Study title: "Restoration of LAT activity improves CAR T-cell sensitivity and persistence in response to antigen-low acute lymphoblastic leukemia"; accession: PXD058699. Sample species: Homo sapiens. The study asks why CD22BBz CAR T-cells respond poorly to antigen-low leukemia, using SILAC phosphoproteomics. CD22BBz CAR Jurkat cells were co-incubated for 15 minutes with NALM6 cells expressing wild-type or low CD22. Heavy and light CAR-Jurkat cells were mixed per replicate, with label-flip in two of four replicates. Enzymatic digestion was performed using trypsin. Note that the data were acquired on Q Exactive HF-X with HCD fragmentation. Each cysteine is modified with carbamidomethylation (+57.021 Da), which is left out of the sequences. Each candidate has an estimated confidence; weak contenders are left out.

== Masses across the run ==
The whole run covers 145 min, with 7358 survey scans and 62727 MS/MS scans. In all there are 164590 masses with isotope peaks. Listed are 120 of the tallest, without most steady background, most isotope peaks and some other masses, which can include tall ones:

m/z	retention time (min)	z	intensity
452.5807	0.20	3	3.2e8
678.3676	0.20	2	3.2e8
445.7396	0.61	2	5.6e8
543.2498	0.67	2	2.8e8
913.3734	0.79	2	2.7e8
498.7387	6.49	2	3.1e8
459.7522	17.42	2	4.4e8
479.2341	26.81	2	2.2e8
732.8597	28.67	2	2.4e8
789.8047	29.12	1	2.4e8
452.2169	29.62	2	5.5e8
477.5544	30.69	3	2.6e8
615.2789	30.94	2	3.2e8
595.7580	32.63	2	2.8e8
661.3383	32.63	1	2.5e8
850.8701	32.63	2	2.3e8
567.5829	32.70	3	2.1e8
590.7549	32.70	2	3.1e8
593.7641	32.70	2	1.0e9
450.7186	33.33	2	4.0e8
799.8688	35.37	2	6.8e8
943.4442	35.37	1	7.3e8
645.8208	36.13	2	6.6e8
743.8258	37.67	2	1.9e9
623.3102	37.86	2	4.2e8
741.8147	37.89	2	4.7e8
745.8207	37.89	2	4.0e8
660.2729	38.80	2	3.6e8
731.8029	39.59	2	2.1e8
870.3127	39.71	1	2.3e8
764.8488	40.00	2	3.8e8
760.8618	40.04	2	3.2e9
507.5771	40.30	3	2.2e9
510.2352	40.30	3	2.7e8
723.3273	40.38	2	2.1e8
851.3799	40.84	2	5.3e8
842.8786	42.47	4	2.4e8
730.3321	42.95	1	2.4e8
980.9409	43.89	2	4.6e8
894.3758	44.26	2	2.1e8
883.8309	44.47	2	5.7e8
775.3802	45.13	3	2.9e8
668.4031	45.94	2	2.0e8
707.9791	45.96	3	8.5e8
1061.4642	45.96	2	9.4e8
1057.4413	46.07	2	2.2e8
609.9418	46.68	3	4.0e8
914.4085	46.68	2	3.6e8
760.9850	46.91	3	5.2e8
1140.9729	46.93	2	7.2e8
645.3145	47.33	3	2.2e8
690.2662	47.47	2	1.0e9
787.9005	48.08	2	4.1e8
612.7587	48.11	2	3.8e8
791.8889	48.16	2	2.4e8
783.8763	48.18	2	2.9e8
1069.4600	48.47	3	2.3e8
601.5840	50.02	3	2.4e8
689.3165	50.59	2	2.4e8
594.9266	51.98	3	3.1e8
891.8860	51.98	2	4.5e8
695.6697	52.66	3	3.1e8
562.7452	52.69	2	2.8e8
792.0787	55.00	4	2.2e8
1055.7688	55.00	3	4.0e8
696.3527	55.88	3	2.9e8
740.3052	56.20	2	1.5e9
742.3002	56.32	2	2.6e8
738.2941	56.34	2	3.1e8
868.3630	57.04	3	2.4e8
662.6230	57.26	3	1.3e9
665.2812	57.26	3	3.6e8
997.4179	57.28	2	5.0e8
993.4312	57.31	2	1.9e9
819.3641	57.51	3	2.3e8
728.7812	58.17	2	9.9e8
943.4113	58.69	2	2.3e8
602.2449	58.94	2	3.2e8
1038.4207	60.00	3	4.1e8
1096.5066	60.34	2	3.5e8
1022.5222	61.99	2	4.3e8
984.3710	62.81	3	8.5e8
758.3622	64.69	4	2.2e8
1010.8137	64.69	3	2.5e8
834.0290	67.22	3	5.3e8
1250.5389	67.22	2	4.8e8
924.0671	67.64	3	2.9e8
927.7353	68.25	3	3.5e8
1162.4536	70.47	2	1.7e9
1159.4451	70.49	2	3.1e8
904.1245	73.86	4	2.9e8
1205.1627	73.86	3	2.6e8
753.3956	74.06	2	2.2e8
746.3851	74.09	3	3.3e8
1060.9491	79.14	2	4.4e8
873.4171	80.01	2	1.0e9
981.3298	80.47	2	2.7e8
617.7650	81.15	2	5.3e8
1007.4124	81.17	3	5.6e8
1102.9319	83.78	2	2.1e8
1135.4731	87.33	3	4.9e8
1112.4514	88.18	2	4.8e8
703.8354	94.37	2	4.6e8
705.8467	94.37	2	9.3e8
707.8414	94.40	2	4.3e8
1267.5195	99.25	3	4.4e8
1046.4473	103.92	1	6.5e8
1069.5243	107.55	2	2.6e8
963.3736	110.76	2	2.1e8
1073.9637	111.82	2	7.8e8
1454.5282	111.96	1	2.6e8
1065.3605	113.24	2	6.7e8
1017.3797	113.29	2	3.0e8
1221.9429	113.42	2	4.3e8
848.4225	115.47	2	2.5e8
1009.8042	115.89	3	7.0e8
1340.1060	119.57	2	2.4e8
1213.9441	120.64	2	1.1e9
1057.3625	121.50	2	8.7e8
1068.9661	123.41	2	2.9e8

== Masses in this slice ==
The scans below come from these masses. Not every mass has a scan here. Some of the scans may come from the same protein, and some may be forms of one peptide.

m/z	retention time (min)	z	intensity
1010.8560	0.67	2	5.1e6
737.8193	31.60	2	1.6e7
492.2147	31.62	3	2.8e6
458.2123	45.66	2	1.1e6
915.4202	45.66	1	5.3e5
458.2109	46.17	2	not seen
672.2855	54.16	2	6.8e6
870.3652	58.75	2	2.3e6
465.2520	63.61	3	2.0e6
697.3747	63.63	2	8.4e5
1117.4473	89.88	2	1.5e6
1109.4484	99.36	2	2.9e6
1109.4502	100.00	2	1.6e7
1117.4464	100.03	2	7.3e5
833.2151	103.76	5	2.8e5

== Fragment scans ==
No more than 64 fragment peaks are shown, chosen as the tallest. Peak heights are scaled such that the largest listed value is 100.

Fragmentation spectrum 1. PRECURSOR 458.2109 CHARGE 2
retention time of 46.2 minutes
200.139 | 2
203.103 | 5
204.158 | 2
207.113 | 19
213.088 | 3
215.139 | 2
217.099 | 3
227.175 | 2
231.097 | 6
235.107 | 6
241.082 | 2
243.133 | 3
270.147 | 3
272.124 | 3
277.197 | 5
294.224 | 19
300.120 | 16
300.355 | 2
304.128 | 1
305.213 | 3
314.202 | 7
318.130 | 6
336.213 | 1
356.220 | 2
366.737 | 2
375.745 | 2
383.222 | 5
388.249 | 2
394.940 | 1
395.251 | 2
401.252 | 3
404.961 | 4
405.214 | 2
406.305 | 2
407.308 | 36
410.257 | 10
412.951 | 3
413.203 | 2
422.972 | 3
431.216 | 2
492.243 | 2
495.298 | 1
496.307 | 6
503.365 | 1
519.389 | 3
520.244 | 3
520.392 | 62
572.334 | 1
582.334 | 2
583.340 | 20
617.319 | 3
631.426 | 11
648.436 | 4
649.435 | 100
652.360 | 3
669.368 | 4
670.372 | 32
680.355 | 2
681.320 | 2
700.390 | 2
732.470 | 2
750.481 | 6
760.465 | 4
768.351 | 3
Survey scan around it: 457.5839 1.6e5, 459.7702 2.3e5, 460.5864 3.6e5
Proposed peptide: FSSLS[+79.9663]YK[+4.0251] [90%]; FSS[+79.9663]LSYK[+4.0251] [10%]
Localization is not certain.
From: Phosphoprotein associated with glycosphingolipid-enriched microdomains 1 (PAG1, Q9NWQ8)
Interpreted peaks for the first candidate: {"y2": 314.20, "y5": 681.32, "y6": 768.35, "b2": 235.11, "y3-H3PO4": 383.22, "y4-H3PO4": 496.31, "y5-H3PO4": 583.34, "y6-H3PO4": 670.37, "b2-H2O": 217.10, "b3-H2O": 304.13, "a2": 207.11}

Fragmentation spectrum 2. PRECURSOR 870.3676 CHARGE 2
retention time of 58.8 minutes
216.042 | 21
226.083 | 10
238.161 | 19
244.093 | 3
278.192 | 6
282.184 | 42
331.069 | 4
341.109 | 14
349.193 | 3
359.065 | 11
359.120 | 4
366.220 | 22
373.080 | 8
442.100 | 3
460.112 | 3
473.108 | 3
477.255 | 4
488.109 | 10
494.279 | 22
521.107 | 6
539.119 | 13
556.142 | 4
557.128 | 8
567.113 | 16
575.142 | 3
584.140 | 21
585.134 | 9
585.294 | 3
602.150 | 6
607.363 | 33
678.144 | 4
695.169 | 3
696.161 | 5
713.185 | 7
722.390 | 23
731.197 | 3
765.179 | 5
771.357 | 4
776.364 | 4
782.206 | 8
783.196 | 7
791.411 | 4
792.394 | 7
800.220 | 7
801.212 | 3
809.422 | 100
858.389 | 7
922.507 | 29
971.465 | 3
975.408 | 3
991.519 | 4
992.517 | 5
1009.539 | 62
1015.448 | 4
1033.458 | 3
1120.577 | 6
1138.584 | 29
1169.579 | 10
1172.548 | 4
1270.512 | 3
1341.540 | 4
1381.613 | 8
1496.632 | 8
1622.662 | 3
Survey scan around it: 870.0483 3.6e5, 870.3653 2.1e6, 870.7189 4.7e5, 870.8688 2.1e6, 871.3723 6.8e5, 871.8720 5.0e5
Proposed peptide: ENDY[+79.9663]ESISDLQQGR[+6.0201] [99%]
From: Phosphoprotein associated with glycosphingolipid-enriched microdomains 1 (PAG1, Q9NWQ8)
Interpreted peaks: {"y2": 238.16, "y3": 366.22, "y4": 494.28, "y5": 607.36, "y6": 722.39, "y7": 809.42, "y8": 922.51, "y9": 1009.54, "y10": 1138.58, "y11": 1381.61, "y12": 1496.63, "b2": 244.09, "b3": 359.12, "b4": 602.15, "b5": 731.20, "y3-NH3": 349.19, "y4-NH3": 477.26, "y7-H2O": 791.41, "y7-NH3": 792.39, "y9-NH3": 992.52, "y10-H2O": 1120.58, "b2-H2O": 226.08, "b3-H2O": 341.11, "b4-H2O": 584.14, "b5-H2O": 713.19, "b6-H2O": 800.22, "int(DY[+79.9663]-CO)": 331.07, "int(DY[+79.9663])": 359.07, "int(Y[+79.9663]E)": 373.08, "int(Y[+79.9663]ES-H2O)": 442.10, "int(Y[+79.9663]ES)": 460.11, "int(NDY[+79.9663])": 473.11, "int(DY[+79.9663]E)": 488.11, "int(DY[+79.9663]ES)": 575.14, "Y(ph) immonium": 216.04}

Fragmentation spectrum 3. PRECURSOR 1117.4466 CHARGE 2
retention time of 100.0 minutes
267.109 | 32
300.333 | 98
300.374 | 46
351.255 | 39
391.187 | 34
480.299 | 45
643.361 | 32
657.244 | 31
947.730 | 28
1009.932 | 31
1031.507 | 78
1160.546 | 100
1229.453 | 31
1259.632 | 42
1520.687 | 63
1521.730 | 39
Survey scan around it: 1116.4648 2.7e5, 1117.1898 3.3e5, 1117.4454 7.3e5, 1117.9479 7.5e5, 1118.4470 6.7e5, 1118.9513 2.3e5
Proposed peptide: DSSS[+79.9663]QENM[+15.9949]VEDCLYETVK[+4.0251] [40%]; DSS[+79.9663]SQENM[+15.9949]VEDCLYETVK[+4.0251] [25%]; DS[+79.9663]SSQENM[+15.9949]VEDCLYETVK[+4.0251] [20%]
Localization is not certain.
From: Phosphoprotein associated with glycosphingolipid-enriched microdomains 1 (PAG1, Q9NWQ8)
Interpreted peaks for the first candidate: {"y3": 351.26, "y4": 480.30, "y5": 643.36, "y8": 1031.51, "y9": 1160.55, "y10": 1259.63, "y12": 1520.69}

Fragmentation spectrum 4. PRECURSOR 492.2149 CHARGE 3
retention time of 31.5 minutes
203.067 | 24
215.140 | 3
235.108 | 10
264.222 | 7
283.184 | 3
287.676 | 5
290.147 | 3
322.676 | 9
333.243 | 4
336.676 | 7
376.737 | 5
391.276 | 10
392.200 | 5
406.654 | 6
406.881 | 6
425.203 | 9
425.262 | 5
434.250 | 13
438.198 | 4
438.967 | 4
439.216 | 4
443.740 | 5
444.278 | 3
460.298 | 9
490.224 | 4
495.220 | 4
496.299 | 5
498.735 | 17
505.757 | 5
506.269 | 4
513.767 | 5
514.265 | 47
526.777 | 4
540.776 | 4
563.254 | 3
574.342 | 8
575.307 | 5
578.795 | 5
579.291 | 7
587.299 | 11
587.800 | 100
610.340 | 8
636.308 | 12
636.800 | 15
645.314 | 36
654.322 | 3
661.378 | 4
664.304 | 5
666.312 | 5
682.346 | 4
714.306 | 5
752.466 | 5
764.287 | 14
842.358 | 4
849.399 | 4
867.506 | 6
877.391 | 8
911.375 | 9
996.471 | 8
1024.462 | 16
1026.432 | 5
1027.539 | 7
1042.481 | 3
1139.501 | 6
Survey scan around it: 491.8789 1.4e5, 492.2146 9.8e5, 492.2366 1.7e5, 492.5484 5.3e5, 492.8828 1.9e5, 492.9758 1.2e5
Proposed peptide: SDFCDR[+6.0201]EQS[+79.9663]LK[+4.0251] [99%]
From: Semaphorin-4D (SEMA4D, Q92854)
Interpreted peaks: {"y2": 264.22, "y8++": 563.25, "y9++": 636.80, "b2": 203.07, "y3-H3PO4": 333.24, "y6-H3PO4": 752.47, "y6-H3PO4++": 376.74, "y7-H3PO4": 867.51, "y7-H3PO4++": 434.25, "y8-H3PO4": 1027.54, "y8-H3PO4++": 514.27, "y9-H3PO4++": 587.80, "y10-H3PO4++": 645.31}

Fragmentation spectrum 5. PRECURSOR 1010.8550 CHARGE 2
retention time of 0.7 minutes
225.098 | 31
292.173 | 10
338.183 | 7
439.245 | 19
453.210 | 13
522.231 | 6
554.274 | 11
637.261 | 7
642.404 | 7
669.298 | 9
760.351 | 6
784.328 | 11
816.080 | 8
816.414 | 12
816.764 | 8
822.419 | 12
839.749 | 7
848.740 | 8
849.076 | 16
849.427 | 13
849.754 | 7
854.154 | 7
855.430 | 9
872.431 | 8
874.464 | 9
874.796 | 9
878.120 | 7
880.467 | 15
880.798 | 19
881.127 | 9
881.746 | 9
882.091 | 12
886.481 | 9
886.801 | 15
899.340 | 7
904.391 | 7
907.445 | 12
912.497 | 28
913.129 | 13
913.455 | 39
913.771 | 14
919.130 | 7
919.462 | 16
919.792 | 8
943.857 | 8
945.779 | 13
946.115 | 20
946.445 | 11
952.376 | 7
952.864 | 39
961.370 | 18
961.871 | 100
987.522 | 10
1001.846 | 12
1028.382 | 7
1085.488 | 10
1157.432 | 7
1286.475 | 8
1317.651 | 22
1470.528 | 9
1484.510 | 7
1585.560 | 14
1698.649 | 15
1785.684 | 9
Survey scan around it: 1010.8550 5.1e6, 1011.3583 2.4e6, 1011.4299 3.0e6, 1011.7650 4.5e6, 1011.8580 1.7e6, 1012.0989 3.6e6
Proposed peptide: HSLDS[+79.9663]DEEEDDDDGGSSK[+4.0251] [99%]
From: CD2 antigen cytoplasmic tail-binding protein 2 (CD2BP2, O95400)
Interpreted peaks: {"y5": 439.25, "y6": 554.27, "y7": 669.30, "y8": 784.33, "y10": 1028.38, "y11": 1157.43, "y12": 1286.48, "b2": 225.10, "b3": 338.18, "b4": 453.21, "y14-H3PO4": 1470.53, "y15-H3PO4": 1585.56, "y16-H3PO4": 1698.65, "y17-H3PO4": 1785.68, "b5-H3PO4": 522.23, "b6-H3PO4": 637.26, "b13-H3PO4": 1484.51, "b15-H2O++": 839.75, "b17-H3PO4++": 886.80, "precursor-H3PO4++": 961.87, "precursor-H2O++": 1001.85}

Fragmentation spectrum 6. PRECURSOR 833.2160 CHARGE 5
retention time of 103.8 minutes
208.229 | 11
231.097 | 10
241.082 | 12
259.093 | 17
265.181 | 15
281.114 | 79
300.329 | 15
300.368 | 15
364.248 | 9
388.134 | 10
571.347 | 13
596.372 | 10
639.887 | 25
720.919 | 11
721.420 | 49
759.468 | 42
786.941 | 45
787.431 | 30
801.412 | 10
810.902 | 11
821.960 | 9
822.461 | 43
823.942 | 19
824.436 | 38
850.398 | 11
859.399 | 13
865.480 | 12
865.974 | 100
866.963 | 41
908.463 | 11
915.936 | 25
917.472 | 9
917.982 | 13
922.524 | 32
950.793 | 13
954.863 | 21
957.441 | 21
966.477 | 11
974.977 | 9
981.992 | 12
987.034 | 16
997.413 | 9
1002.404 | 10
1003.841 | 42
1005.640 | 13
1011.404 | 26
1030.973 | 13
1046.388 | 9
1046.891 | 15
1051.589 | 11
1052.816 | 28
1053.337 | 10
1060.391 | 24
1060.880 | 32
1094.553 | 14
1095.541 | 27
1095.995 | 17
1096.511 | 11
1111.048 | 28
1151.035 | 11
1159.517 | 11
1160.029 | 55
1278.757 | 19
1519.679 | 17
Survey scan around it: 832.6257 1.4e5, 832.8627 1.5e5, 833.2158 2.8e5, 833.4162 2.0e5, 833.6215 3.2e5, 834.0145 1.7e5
Proposed peptide: FSS[+79.9663]LSYK[+4.0251]SR[+6.0201]EEDPTLTEEEISAMYSSVNK[+4.0251]PGQLVNK[+4.0251] [25%]; FS[+79.9663]SLSYK[+4.0251]SR[+6.0201]EEDPTLTEEEISAMYSSVNK[+4.0251]PGQLVNK[+4.0251] [25%]; FSSLS[+79.9663]YK[+4.0251]SR[+6.0201]EEDPTLTEEEISAMYSSVNK[+4.0251]PGQLVNK[+4.0251] [25%]; FSSLSYK[+4.0251]S[+79.9663]R[+6.0201]EEDPTLTEEEISAMYSSVNK[+4.0251]PGQLVNK[+4.0251] [15%]
Localization is not certain.
From: Phosphoprotein associated with glycosphingolipid-enriched microdomains 1 (PAG1, Q9NWQ8)
Interpreted peaks for the first candidate: {"y2": 265.18, "y3": 364.25, "y7": 759.47, "y9": 1005.64, "y11++": 596.37, "y12": 1278.76, "y12++": 639.89, "y13++": 721.42, "y14++": 786.94, "y15++": 822.46, "y16++": 865.97, "y17++": 922.52, "y18++": 987.03, "b12": 1519.68, "b14++": 859.40, "b15++": 915.94, "b16++": 966.48, "b17++": 1030.97, "b19++": 1160.03, "b14-H2O++": 850.40, "b15-H3PO4++": 866.96, "b16-H3PO4++": 917.47, "b16-H2O++": 957.44, "b17-H3PO4++": 981.99, "b19-H3PO4++": 1111.05, "b19-H2O++": 1151.04, "int(TE)": 231.10, "int(EE-H2O)": 241.08, "int(EE)": 259.09, "int(EEE)": 388.13}

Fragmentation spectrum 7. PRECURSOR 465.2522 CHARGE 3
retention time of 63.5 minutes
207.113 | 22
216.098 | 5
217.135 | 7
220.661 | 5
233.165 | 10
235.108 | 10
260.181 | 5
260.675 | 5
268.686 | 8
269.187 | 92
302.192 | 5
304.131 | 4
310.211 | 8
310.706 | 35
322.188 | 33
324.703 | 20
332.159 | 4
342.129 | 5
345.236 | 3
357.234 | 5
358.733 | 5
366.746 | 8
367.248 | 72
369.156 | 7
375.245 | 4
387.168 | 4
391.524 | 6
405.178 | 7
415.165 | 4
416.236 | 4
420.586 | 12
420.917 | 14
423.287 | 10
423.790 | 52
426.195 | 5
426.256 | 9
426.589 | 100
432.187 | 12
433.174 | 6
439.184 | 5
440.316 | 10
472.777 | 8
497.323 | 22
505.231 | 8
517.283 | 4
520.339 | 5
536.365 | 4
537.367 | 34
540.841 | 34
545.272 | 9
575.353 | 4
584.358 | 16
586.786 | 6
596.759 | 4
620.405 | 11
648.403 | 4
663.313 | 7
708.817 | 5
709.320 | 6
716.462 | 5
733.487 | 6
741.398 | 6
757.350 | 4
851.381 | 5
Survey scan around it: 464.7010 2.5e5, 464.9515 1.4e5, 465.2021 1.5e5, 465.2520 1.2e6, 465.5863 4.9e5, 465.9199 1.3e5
Proposed peptide: QSSFILT[+79.9663]PPR[+6.0201]R[+6.0201] [99%]
From: Centromere protein L (CENPL, Q8N0S6)
Interpreted peaks: {"y3": 440.32, "y3++": 220.66, "y4": 537.37, "y4++": 269.19, "y6++": 416.24, "y7++": 472.78, "b2": 216.10, "y3-NH3": 423.29, "y4-NH3": 520.34, "y4-NH3++": 260.68, "y5-H3PO4": 620.41, "y5-H3PO4++": 310.71, "y6-H3PO4": 733.49, "y6-H3PO4++": 367.25, "y7-H3PO4++": 423.79, "y8-H3PO4++": 497.32, "y9-H3PO4++": 540.84, "y10-H3PO4++": 584.36, "b4-H2O": 432.19, "b4-NH3": 433.17, "b5-H2O": 545.27, "int(SF-CO)": 207.11, "int(SF)": 235.11, "int(PR[+6.0201])": 260.18, "int(PPR[+6.0201])": 357.23}

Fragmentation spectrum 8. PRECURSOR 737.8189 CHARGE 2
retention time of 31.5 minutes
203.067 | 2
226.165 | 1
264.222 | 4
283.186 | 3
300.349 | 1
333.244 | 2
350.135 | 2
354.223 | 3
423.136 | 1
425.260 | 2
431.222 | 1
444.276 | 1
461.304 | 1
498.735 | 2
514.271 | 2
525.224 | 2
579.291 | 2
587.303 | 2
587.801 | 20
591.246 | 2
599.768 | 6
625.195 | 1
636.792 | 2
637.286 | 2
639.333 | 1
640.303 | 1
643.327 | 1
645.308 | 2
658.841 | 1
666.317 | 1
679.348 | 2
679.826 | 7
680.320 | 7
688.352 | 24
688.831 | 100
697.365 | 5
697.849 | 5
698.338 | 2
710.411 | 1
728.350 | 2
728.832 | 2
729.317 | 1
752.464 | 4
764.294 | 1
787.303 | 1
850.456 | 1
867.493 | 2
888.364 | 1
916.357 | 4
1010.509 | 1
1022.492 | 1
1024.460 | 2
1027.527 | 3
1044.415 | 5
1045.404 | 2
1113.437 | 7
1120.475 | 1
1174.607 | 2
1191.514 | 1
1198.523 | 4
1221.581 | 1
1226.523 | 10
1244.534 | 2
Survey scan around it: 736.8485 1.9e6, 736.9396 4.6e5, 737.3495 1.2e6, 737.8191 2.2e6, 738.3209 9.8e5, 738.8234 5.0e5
The same neutral mass as scan 4, in a different charge state and at about the same time. Shared peaks include that scan's b2, y2 and y9++.
Proposed peptide: SDFCDR[+6.0201]EQS[+79.9663]LK[+4.0251] [99%]
From: Semaphorin-4D (SEMA4D, Q92854)
Interpreted peaks: {"y2": 264.22, "y3": 431.22, "y6": 850.46, "y9++": 636.79, "b2": 203.07, "b3": 350.14, "b5": 625.20, "b6": 787.30, "b7": 916.36, "b8": 1044.42, "y3-H3PO4": 333.24, "y4-H3PO4": 461.30, "y6-H3PO4": 752.46, "y7-H3PO4": 867.49, "y8-H3PO4": 1027.53, "y8-H3PO4++": 514.27, "y9-H3PO4": 1174.61, "y9-H3PO4++": 587.80, "y10-H3PO4++": 645.31, "b9-H3PO4": 1113.44, "b10-H3PO4": 1226.52, "a7": 888.36, "precursor-H3PO4++": 688.83, "precursor-NH3++": 729.32, "int(DFC)": 423.14}

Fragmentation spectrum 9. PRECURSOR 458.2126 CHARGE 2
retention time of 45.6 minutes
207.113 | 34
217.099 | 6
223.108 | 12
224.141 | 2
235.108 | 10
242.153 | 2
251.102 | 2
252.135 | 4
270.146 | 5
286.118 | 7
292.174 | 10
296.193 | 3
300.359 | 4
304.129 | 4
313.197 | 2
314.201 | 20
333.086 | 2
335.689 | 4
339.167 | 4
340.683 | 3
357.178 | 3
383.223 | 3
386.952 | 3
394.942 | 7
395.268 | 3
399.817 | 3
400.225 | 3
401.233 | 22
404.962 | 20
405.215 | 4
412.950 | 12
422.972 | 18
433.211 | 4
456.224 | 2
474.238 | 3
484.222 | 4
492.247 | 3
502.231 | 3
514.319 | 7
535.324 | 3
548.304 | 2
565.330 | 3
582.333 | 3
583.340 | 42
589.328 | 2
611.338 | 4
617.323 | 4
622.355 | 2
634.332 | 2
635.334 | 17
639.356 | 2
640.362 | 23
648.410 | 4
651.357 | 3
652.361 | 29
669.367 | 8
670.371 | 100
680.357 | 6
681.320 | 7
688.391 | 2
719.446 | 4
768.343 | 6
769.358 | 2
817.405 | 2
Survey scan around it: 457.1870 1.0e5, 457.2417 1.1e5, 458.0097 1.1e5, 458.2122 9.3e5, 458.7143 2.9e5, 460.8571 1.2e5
The same precursor as scan 1. A modification may sit on another residue here, which would move the fragments between the two sites. Shared peaks include scan 1's b2, y2, y5 and y6.
Proposed peptide: FSS[+79.9663]LSYK[+4.0251] [99%]
From: Phosphoprotein associated with glycosphingolipid-enriched microdomains 1 (PAG1, Q9NWQ8)
Interpreted peaks: {"y2": 314.20, "y3": 401.23, "y4": 514.32, "y5": 681.32, "y6": 768.34, "b2": 235.11, "y2-H2O": 296.19, "y3-H2O": 383.22, "y5-H3PO4": 583.34, "y5-H3PO4++": 292.17, "y6-H3PO4": 670.37, "y6-H3PO4++": 335.69, "b2-H2O": 217.10, "b3-H3PO4": 304.13, "a2": 207.11, "int(SY-CO)": 223.11, "int(SY)": 251.10}

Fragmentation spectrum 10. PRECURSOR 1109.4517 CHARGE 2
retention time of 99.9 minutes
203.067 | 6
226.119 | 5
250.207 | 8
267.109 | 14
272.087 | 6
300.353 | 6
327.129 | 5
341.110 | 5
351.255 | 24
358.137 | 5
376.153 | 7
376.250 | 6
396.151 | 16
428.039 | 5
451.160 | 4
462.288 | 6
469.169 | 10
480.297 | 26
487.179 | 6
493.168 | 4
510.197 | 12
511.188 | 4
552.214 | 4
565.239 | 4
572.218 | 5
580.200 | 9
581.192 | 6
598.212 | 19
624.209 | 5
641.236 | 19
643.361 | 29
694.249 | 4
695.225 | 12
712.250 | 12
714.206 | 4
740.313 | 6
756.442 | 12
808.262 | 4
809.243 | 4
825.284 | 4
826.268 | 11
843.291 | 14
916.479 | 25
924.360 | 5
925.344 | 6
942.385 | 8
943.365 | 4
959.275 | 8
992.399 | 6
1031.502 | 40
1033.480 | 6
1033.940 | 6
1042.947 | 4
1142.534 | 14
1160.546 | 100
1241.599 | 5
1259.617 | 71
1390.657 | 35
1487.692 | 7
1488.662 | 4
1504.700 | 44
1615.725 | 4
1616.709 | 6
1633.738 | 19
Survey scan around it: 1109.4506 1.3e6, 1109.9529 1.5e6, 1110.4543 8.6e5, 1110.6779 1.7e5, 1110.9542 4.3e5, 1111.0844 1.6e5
Proposed peptide: DSS[+79.9663]SQENMVEDCLYETVK[+4.0251] [70%]; DSSS[+79.9663]QENMVEDCLYETVK[+4.0251] [20%]; DS[+79.9663]SSQENMVEDCLYETVK[+4.0251] [5%]
Localization is not certain.
From: Phosphoprotein associated with glycosphingolipid-enriched microdomains 1 (PAG1, Q9NWQ8)
Interpreted peaks for the first candidate: {"y2": 250.21, "y3": 351.26, "y4": 480.30, "y5": 643.36, "y6": 756.44, "y7": 916.48, "y8": 1031.50, "y9": 1160.55, "y10": 1259.62, "y11": 1390.66, "y12": 1504.70, "y13": 1633.74, "b2": 203.07, "b6": 714.21, "b8": 959.28, "y4-H2O": 462.29, "y9-H2O": 1142.53, "y10-H2O": 1241.60, "y13-H2O": 1615.73, "y13-NH3": 1616.71, "b3-H3PO4": 272.09, "b5-H3PO4": 487.18, "int(DCLY)": 552.21}

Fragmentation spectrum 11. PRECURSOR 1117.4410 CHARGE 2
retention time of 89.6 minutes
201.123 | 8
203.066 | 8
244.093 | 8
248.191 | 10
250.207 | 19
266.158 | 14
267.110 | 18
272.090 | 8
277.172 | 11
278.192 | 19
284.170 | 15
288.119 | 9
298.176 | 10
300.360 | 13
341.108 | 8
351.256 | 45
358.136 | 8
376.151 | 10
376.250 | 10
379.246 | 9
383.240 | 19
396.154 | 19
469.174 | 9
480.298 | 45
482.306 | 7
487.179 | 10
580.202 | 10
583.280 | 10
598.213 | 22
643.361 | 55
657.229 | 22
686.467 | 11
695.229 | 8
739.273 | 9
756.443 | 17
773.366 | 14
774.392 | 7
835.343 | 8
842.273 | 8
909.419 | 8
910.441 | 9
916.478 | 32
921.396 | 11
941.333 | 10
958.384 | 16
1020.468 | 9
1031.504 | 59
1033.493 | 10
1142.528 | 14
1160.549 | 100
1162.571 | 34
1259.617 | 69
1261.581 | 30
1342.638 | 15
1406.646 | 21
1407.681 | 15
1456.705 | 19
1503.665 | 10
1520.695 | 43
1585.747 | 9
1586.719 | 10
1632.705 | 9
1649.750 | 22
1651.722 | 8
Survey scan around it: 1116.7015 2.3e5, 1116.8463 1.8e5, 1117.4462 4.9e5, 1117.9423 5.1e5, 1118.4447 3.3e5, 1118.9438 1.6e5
Proposed peptide: DSS[+79.9663]SQENM[+15.9949]VEDCLYETVK[+4.0251] [55%]; DSSS[+79.9663]QENM[+15.9949]VEDCLYETVK[+4.0251] [25%]; other [20%]
Localization is not certain.
From: Phosphoprotein associated with glycosphingolipid-enriched microdomains 1 (PAG1, Q9NWQ8)
Interpreted peaks for the first candidate: {"y2": 250.21, "y3": 351.26, "y4": 480.30, "y5": 643.36, "y6": 756.44, "y7": 916.48, "y8": 1031.50, "y9": 1160.55, "y10": 1259.62, "y11": 1406.65, "y12": 1520.70, "y13": 1649.75, "b2": 203.07, "y9-H2O": 1142.53, "y12-CH4SO": 1456.71, "y12-NH3": 1503.67, "y13-CH4SO": 1585.75, "y13-NH3": 1632.71, "b3-H3PO4": 272.09, "b5-H3PO4": 487.18, "int(TV)": 201.12, "int(EN)": 244.09}

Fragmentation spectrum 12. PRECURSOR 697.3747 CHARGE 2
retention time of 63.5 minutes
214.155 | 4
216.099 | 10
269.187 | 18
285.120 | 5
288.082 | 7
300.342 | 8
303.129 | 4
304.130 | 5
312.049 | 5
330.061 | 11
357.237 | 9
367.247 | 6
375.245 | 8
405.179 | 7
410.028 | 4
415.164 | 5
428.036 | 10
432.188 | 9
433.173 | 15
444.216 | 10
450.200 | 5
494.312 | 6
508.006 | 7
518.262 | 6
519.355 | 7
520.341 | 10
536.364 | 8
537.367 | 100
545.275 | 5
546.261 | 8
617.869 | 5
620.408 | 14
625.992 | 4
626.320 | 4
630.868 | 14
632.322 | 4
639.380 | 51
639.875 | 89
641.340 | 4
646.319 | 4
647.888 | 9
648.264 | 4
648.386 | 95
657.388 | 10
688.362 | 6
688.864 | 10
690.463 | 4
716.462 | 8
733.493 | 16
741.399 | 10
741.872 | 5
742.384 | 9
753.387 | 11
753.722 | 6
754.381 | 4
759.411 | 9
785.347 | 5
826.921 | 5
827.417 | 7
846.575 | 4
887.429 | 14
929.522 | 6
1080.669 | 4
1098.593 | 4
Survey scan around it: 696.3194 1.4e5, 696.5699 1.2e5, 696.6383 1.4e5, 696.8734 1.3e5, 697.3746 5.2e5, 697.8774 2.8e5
Proposed peptide: QSSFILT[+79.9663]PPR[+6.0201]R[+6.0201] [99%]
From: Centromere protein L (CENPL, Q8N0S6)
Interpreted peaks: {"y4": 537.37, "b2": 216.10, "b3": 303.13, "b4": 450.20, "y4-H2O": 519.36, "y4-NH3": 520.34, "y5-H3PO4": 620.41, "y6-H3PO4": 733.49, "y6-H3PO4++": 367.25, "y7-H3PO4": 846.58, "y9-H3PO4": 1080.67, "b3-H2O": 285.12, "b4-H2O": 432.19, "b4-NH3": 433.17, "b5-H2O": 545.28, "b5-NH3": 546.26, "b7-H3PO4": 759.41, "precursor-H3PO4++": 648.39, "precursor-H2O++": 688.36, "precursor-NH3++": 688.86, "int(PPR[+6.0201])": 357.24}

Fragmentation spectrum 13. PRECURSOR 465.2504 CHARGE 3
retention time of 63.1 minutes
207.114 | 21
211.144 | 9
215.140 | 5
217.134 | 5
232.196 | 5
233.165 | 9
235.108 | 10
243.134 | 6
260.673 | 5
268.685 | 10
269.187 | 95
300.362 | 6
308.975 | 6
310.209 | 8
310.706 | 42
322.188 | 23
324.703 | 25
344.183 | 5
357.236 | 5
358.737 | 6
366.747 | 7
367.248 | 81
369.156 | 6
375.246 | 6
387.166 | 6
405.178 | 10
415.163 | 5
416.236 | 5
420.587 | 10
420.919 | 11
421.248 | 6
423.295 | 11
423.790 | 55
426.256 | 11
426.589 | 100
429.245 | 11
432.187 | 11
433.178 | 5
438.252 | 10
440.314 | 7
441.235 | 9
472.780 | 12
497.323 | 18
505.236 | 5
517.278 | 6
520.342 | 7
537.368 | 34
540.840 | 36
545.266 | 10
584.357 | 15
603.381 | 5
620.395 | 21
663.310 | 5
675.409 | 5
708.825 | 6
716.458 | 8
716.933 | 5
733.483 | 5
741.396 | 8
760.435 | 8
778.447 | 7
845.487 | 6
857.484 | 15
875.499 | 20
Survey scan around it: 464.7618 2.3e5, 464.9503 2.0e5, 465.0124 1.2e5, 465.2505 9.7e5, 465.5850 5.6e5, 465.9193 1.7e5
Same precursor as scan 7 and at about the same time. The peaks in common include that scan's y3, y4, y4++, y6++ and y7++.
Proposed peptide: QSSFILT[+79.9663]PPR[+6.0201]R[+6.0201] [99%]
From: Centromere protein L (CENPL, Q8N0S6)
Interpreted peaks: {"y3": 440.31, "y4": 537.37, "y4++": 269.19, "y6++": 416.24, "y7++": 472.78, "y4-NH3": 520.34, "y4-NH3++": 260.67, "y5-H3PO4++": 310.71, "y6-H3PO4": 733.48, "y6-H3PO4++": 367.25, "y7-H3PO4++": 423.79, "y8-H3PO4++": 497.32, "y9-H3PO4++": 540.84, "y10-H3PO4++": 584.36, "b4-H2O": 432.19, "int(SF-CO)": 207.11, "int(SF)": 235.11, "int(PPR[+6.0201])": 357.24}

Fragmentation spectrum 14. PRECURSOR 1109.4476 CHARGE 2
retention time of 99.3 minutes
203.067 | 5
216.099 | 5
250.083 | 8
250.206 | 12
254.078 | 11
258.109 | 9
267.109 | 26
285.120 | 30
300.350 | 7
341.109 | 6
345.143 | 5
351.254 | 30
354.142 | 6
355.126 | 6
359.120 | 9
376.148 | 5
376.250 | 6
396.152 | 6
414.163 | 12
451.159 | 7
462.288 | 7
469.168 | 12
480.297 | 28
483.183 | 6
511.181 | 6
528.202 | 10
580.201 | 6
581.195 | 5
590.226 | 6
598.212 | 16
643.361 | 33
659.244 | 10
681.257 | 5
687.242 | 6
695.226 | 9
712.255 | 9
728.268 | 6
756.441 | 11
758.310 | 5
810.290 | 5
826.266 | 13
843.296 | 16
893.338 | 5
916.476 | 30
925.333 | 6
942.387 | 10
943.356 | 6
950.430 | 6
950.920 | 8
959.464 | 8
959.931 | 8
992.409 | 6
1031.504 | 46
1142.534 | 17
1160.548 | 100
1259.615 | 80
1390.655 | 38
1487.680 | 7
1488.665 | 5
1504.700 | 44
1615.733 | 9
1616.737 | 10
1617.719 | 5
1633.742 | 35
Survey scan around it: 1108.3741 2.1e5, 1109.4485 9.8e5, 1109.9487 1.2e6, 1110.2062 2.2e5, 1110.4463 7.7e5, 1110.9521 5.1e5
Proposed peptide: DSS[+79.9663]SQENMVEDCLYETVK[+4.0251] [60%]; DSSS[+79.9663]QENMVEDCLYETVK[+4.0251] [30%]
Localization is not certain.
From: Phosphoprotein associated with glycosphingolipid-enriched microdomains 1 (PAG1, Q9NWQ8)
Interpreted peaks for the first candidate: {"y2": 250.21, "y3": 351.25, "y4": 480.30, "y5": 643.36, "y6": 756.44, "y7": 916.48, "y8": 1031.50, "y9": 1160.55, "y10": 1259.62, "y11": 1390.66, "y12": 1504.70, "y13": 1633.74, "b2": 203.07, "y4-H2O": 462.29, "y9-H2O": 1142.53, "y12-NH3": 1487.68, "y13-H2O": 1615.73, "b4-H3PO4": 359.12, "int(SQ)": 216.10, "int(QE)": 258.11, "int(SQE)": 345.14, "y13-H2O iso1": 1616.74}

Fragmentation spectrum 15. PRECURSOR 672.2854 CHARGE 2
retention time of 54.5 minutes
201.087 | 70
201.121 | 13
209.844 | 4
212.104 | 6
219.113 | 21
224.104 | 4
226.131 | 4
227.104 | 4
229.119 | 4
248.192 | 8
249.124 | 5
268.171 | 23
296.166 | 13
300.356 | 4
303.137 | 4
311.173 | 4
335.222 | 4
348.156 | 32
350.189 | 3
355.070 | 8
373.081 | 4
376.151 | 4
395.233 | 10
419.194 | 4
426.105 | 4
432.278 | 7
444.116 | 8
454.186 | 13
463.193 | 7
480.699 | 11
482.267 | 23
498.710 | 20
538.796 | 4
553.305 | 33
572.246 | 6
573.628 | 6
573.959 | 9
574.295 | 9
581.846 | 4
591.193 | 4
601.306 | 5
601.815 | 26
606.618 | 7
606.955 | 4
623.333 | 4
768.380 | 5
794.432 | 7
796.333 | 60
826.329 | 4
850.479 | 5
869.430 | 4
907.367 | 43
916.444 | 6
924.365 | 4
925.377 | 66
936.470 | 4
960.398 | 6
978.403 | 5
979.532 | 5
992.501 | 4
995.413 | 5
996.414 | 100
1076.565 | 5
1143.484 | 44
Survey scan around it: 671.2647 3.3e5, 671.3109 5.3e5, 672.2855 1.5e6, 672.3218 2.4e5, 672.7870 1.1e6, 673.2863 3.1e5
Proposed peptide: AEFAEY[+79.9663]ASVDR[+6.0201] [99%]
From: Phosphoprotein associated with glycosphingolipid-enriched microdomains 1 (PAG1, Q9NWQ8)
Interpreted peaks: {"y2": 296.17, "y3": 395.23, "y4": 482.27, "y5": 553.31, "y6": 796.33, "y7": 925.38, "y7++": 463.19, "y8": 996.41, "y8++": 498.71, "y9": 1143.48, "y9++": 572.25, "b2": 201.09, "b3": 348.16, "b4": 419.19, "y7-H2O": 907.37, "y7-H2O++": 454.19, "y8-H2O": 978.40, "int(FA)": 219.11, "int(EY[+79.9663]-H2O)": 355.07, "int(EY[+79.9663])": 373.08, "int(AEY[+79.9663]-H2O)": 426.11, "int(AEY[+79.9663])": 444.12}

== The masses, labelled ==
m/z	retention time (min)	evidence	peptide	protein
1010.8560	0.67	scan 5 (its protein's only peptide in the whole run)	HSLDS[+79.9663]DEEEDDDDGGSSK[+4.0251]	CD2BP2 (rests on one peptide)
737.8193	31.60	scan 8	SDFCDR[+6.0201]EQS[+79.9663]LK[+4.0251]	SEMA4D
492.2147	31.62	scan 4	SDFCDR[+6.0201]EQS[+79.9663]LK[+4.0251]	SEMA4D
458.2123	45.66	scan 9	FSS[+79.9663]LSYK[+4.0251]	PAG1
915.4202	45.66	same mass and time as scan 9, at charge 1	FSS[+79.9663]LSYK[+4.0251]	PAG1
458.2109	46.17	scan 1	FSSLS[+79.9663]YK[+4.0251] (site uncertain)	PAG1
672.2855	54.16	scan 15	AEFAEY[+79.9663]ASVDR[+6.0201]	PAG1
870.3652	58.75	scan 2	ENDY[+79.9663]ESISDLQQGR[+6.0201]	PAG1
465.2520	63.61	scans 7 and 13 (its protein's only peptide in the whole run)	QSSFILT[+79.9663]PPR[+6.0201]R[+6.0201]	CENPL (rests on one peptide)
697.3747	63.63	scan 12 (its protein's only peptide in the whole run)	QSSFILT[+79.9663]PPR[+6.0201]R[+6.0201]	CENPL (rests on one peptide)
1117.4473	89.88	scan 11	DSS[+79.9663]SQENM[+15.9949]VEDCLYETVK[+4.0251] (site uncertain)	PAG1
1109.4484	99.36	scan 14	DSS[+79.9663]SQENMVEDCLYETVK[+4.0251] (site uncertain)	PAG1
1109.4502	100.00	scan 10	DSS[+79.9663]SQENMVEDCLYETVK[+4.0251] (site uncertain)	PAG1
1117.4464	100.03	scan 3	DSSS[+79.9663]QENM[+15.9949]VEDCLYETVK[+4.0251] (site uncertain)	PAG1
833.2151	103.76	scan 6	FSS[+79.9663]LSYK[+4.0251]SR[+6.0201]EEDPTLTEEEISAMYSSVNK[+4.0251]PGQLVNK[+4.0251] (site uncertain)	PAG1

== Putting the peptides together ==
- Scans 1, 2, 3, 6, 9, 10, 11, 14 and 15: 5 peptides of Phosphoprotein associated with glycosphingolipid-enriched microdomains 1 (PAG1, Q9NWQ8). These scans cover residues 168-185, 222-232, 294-329 and 414-427 of its 432 residues.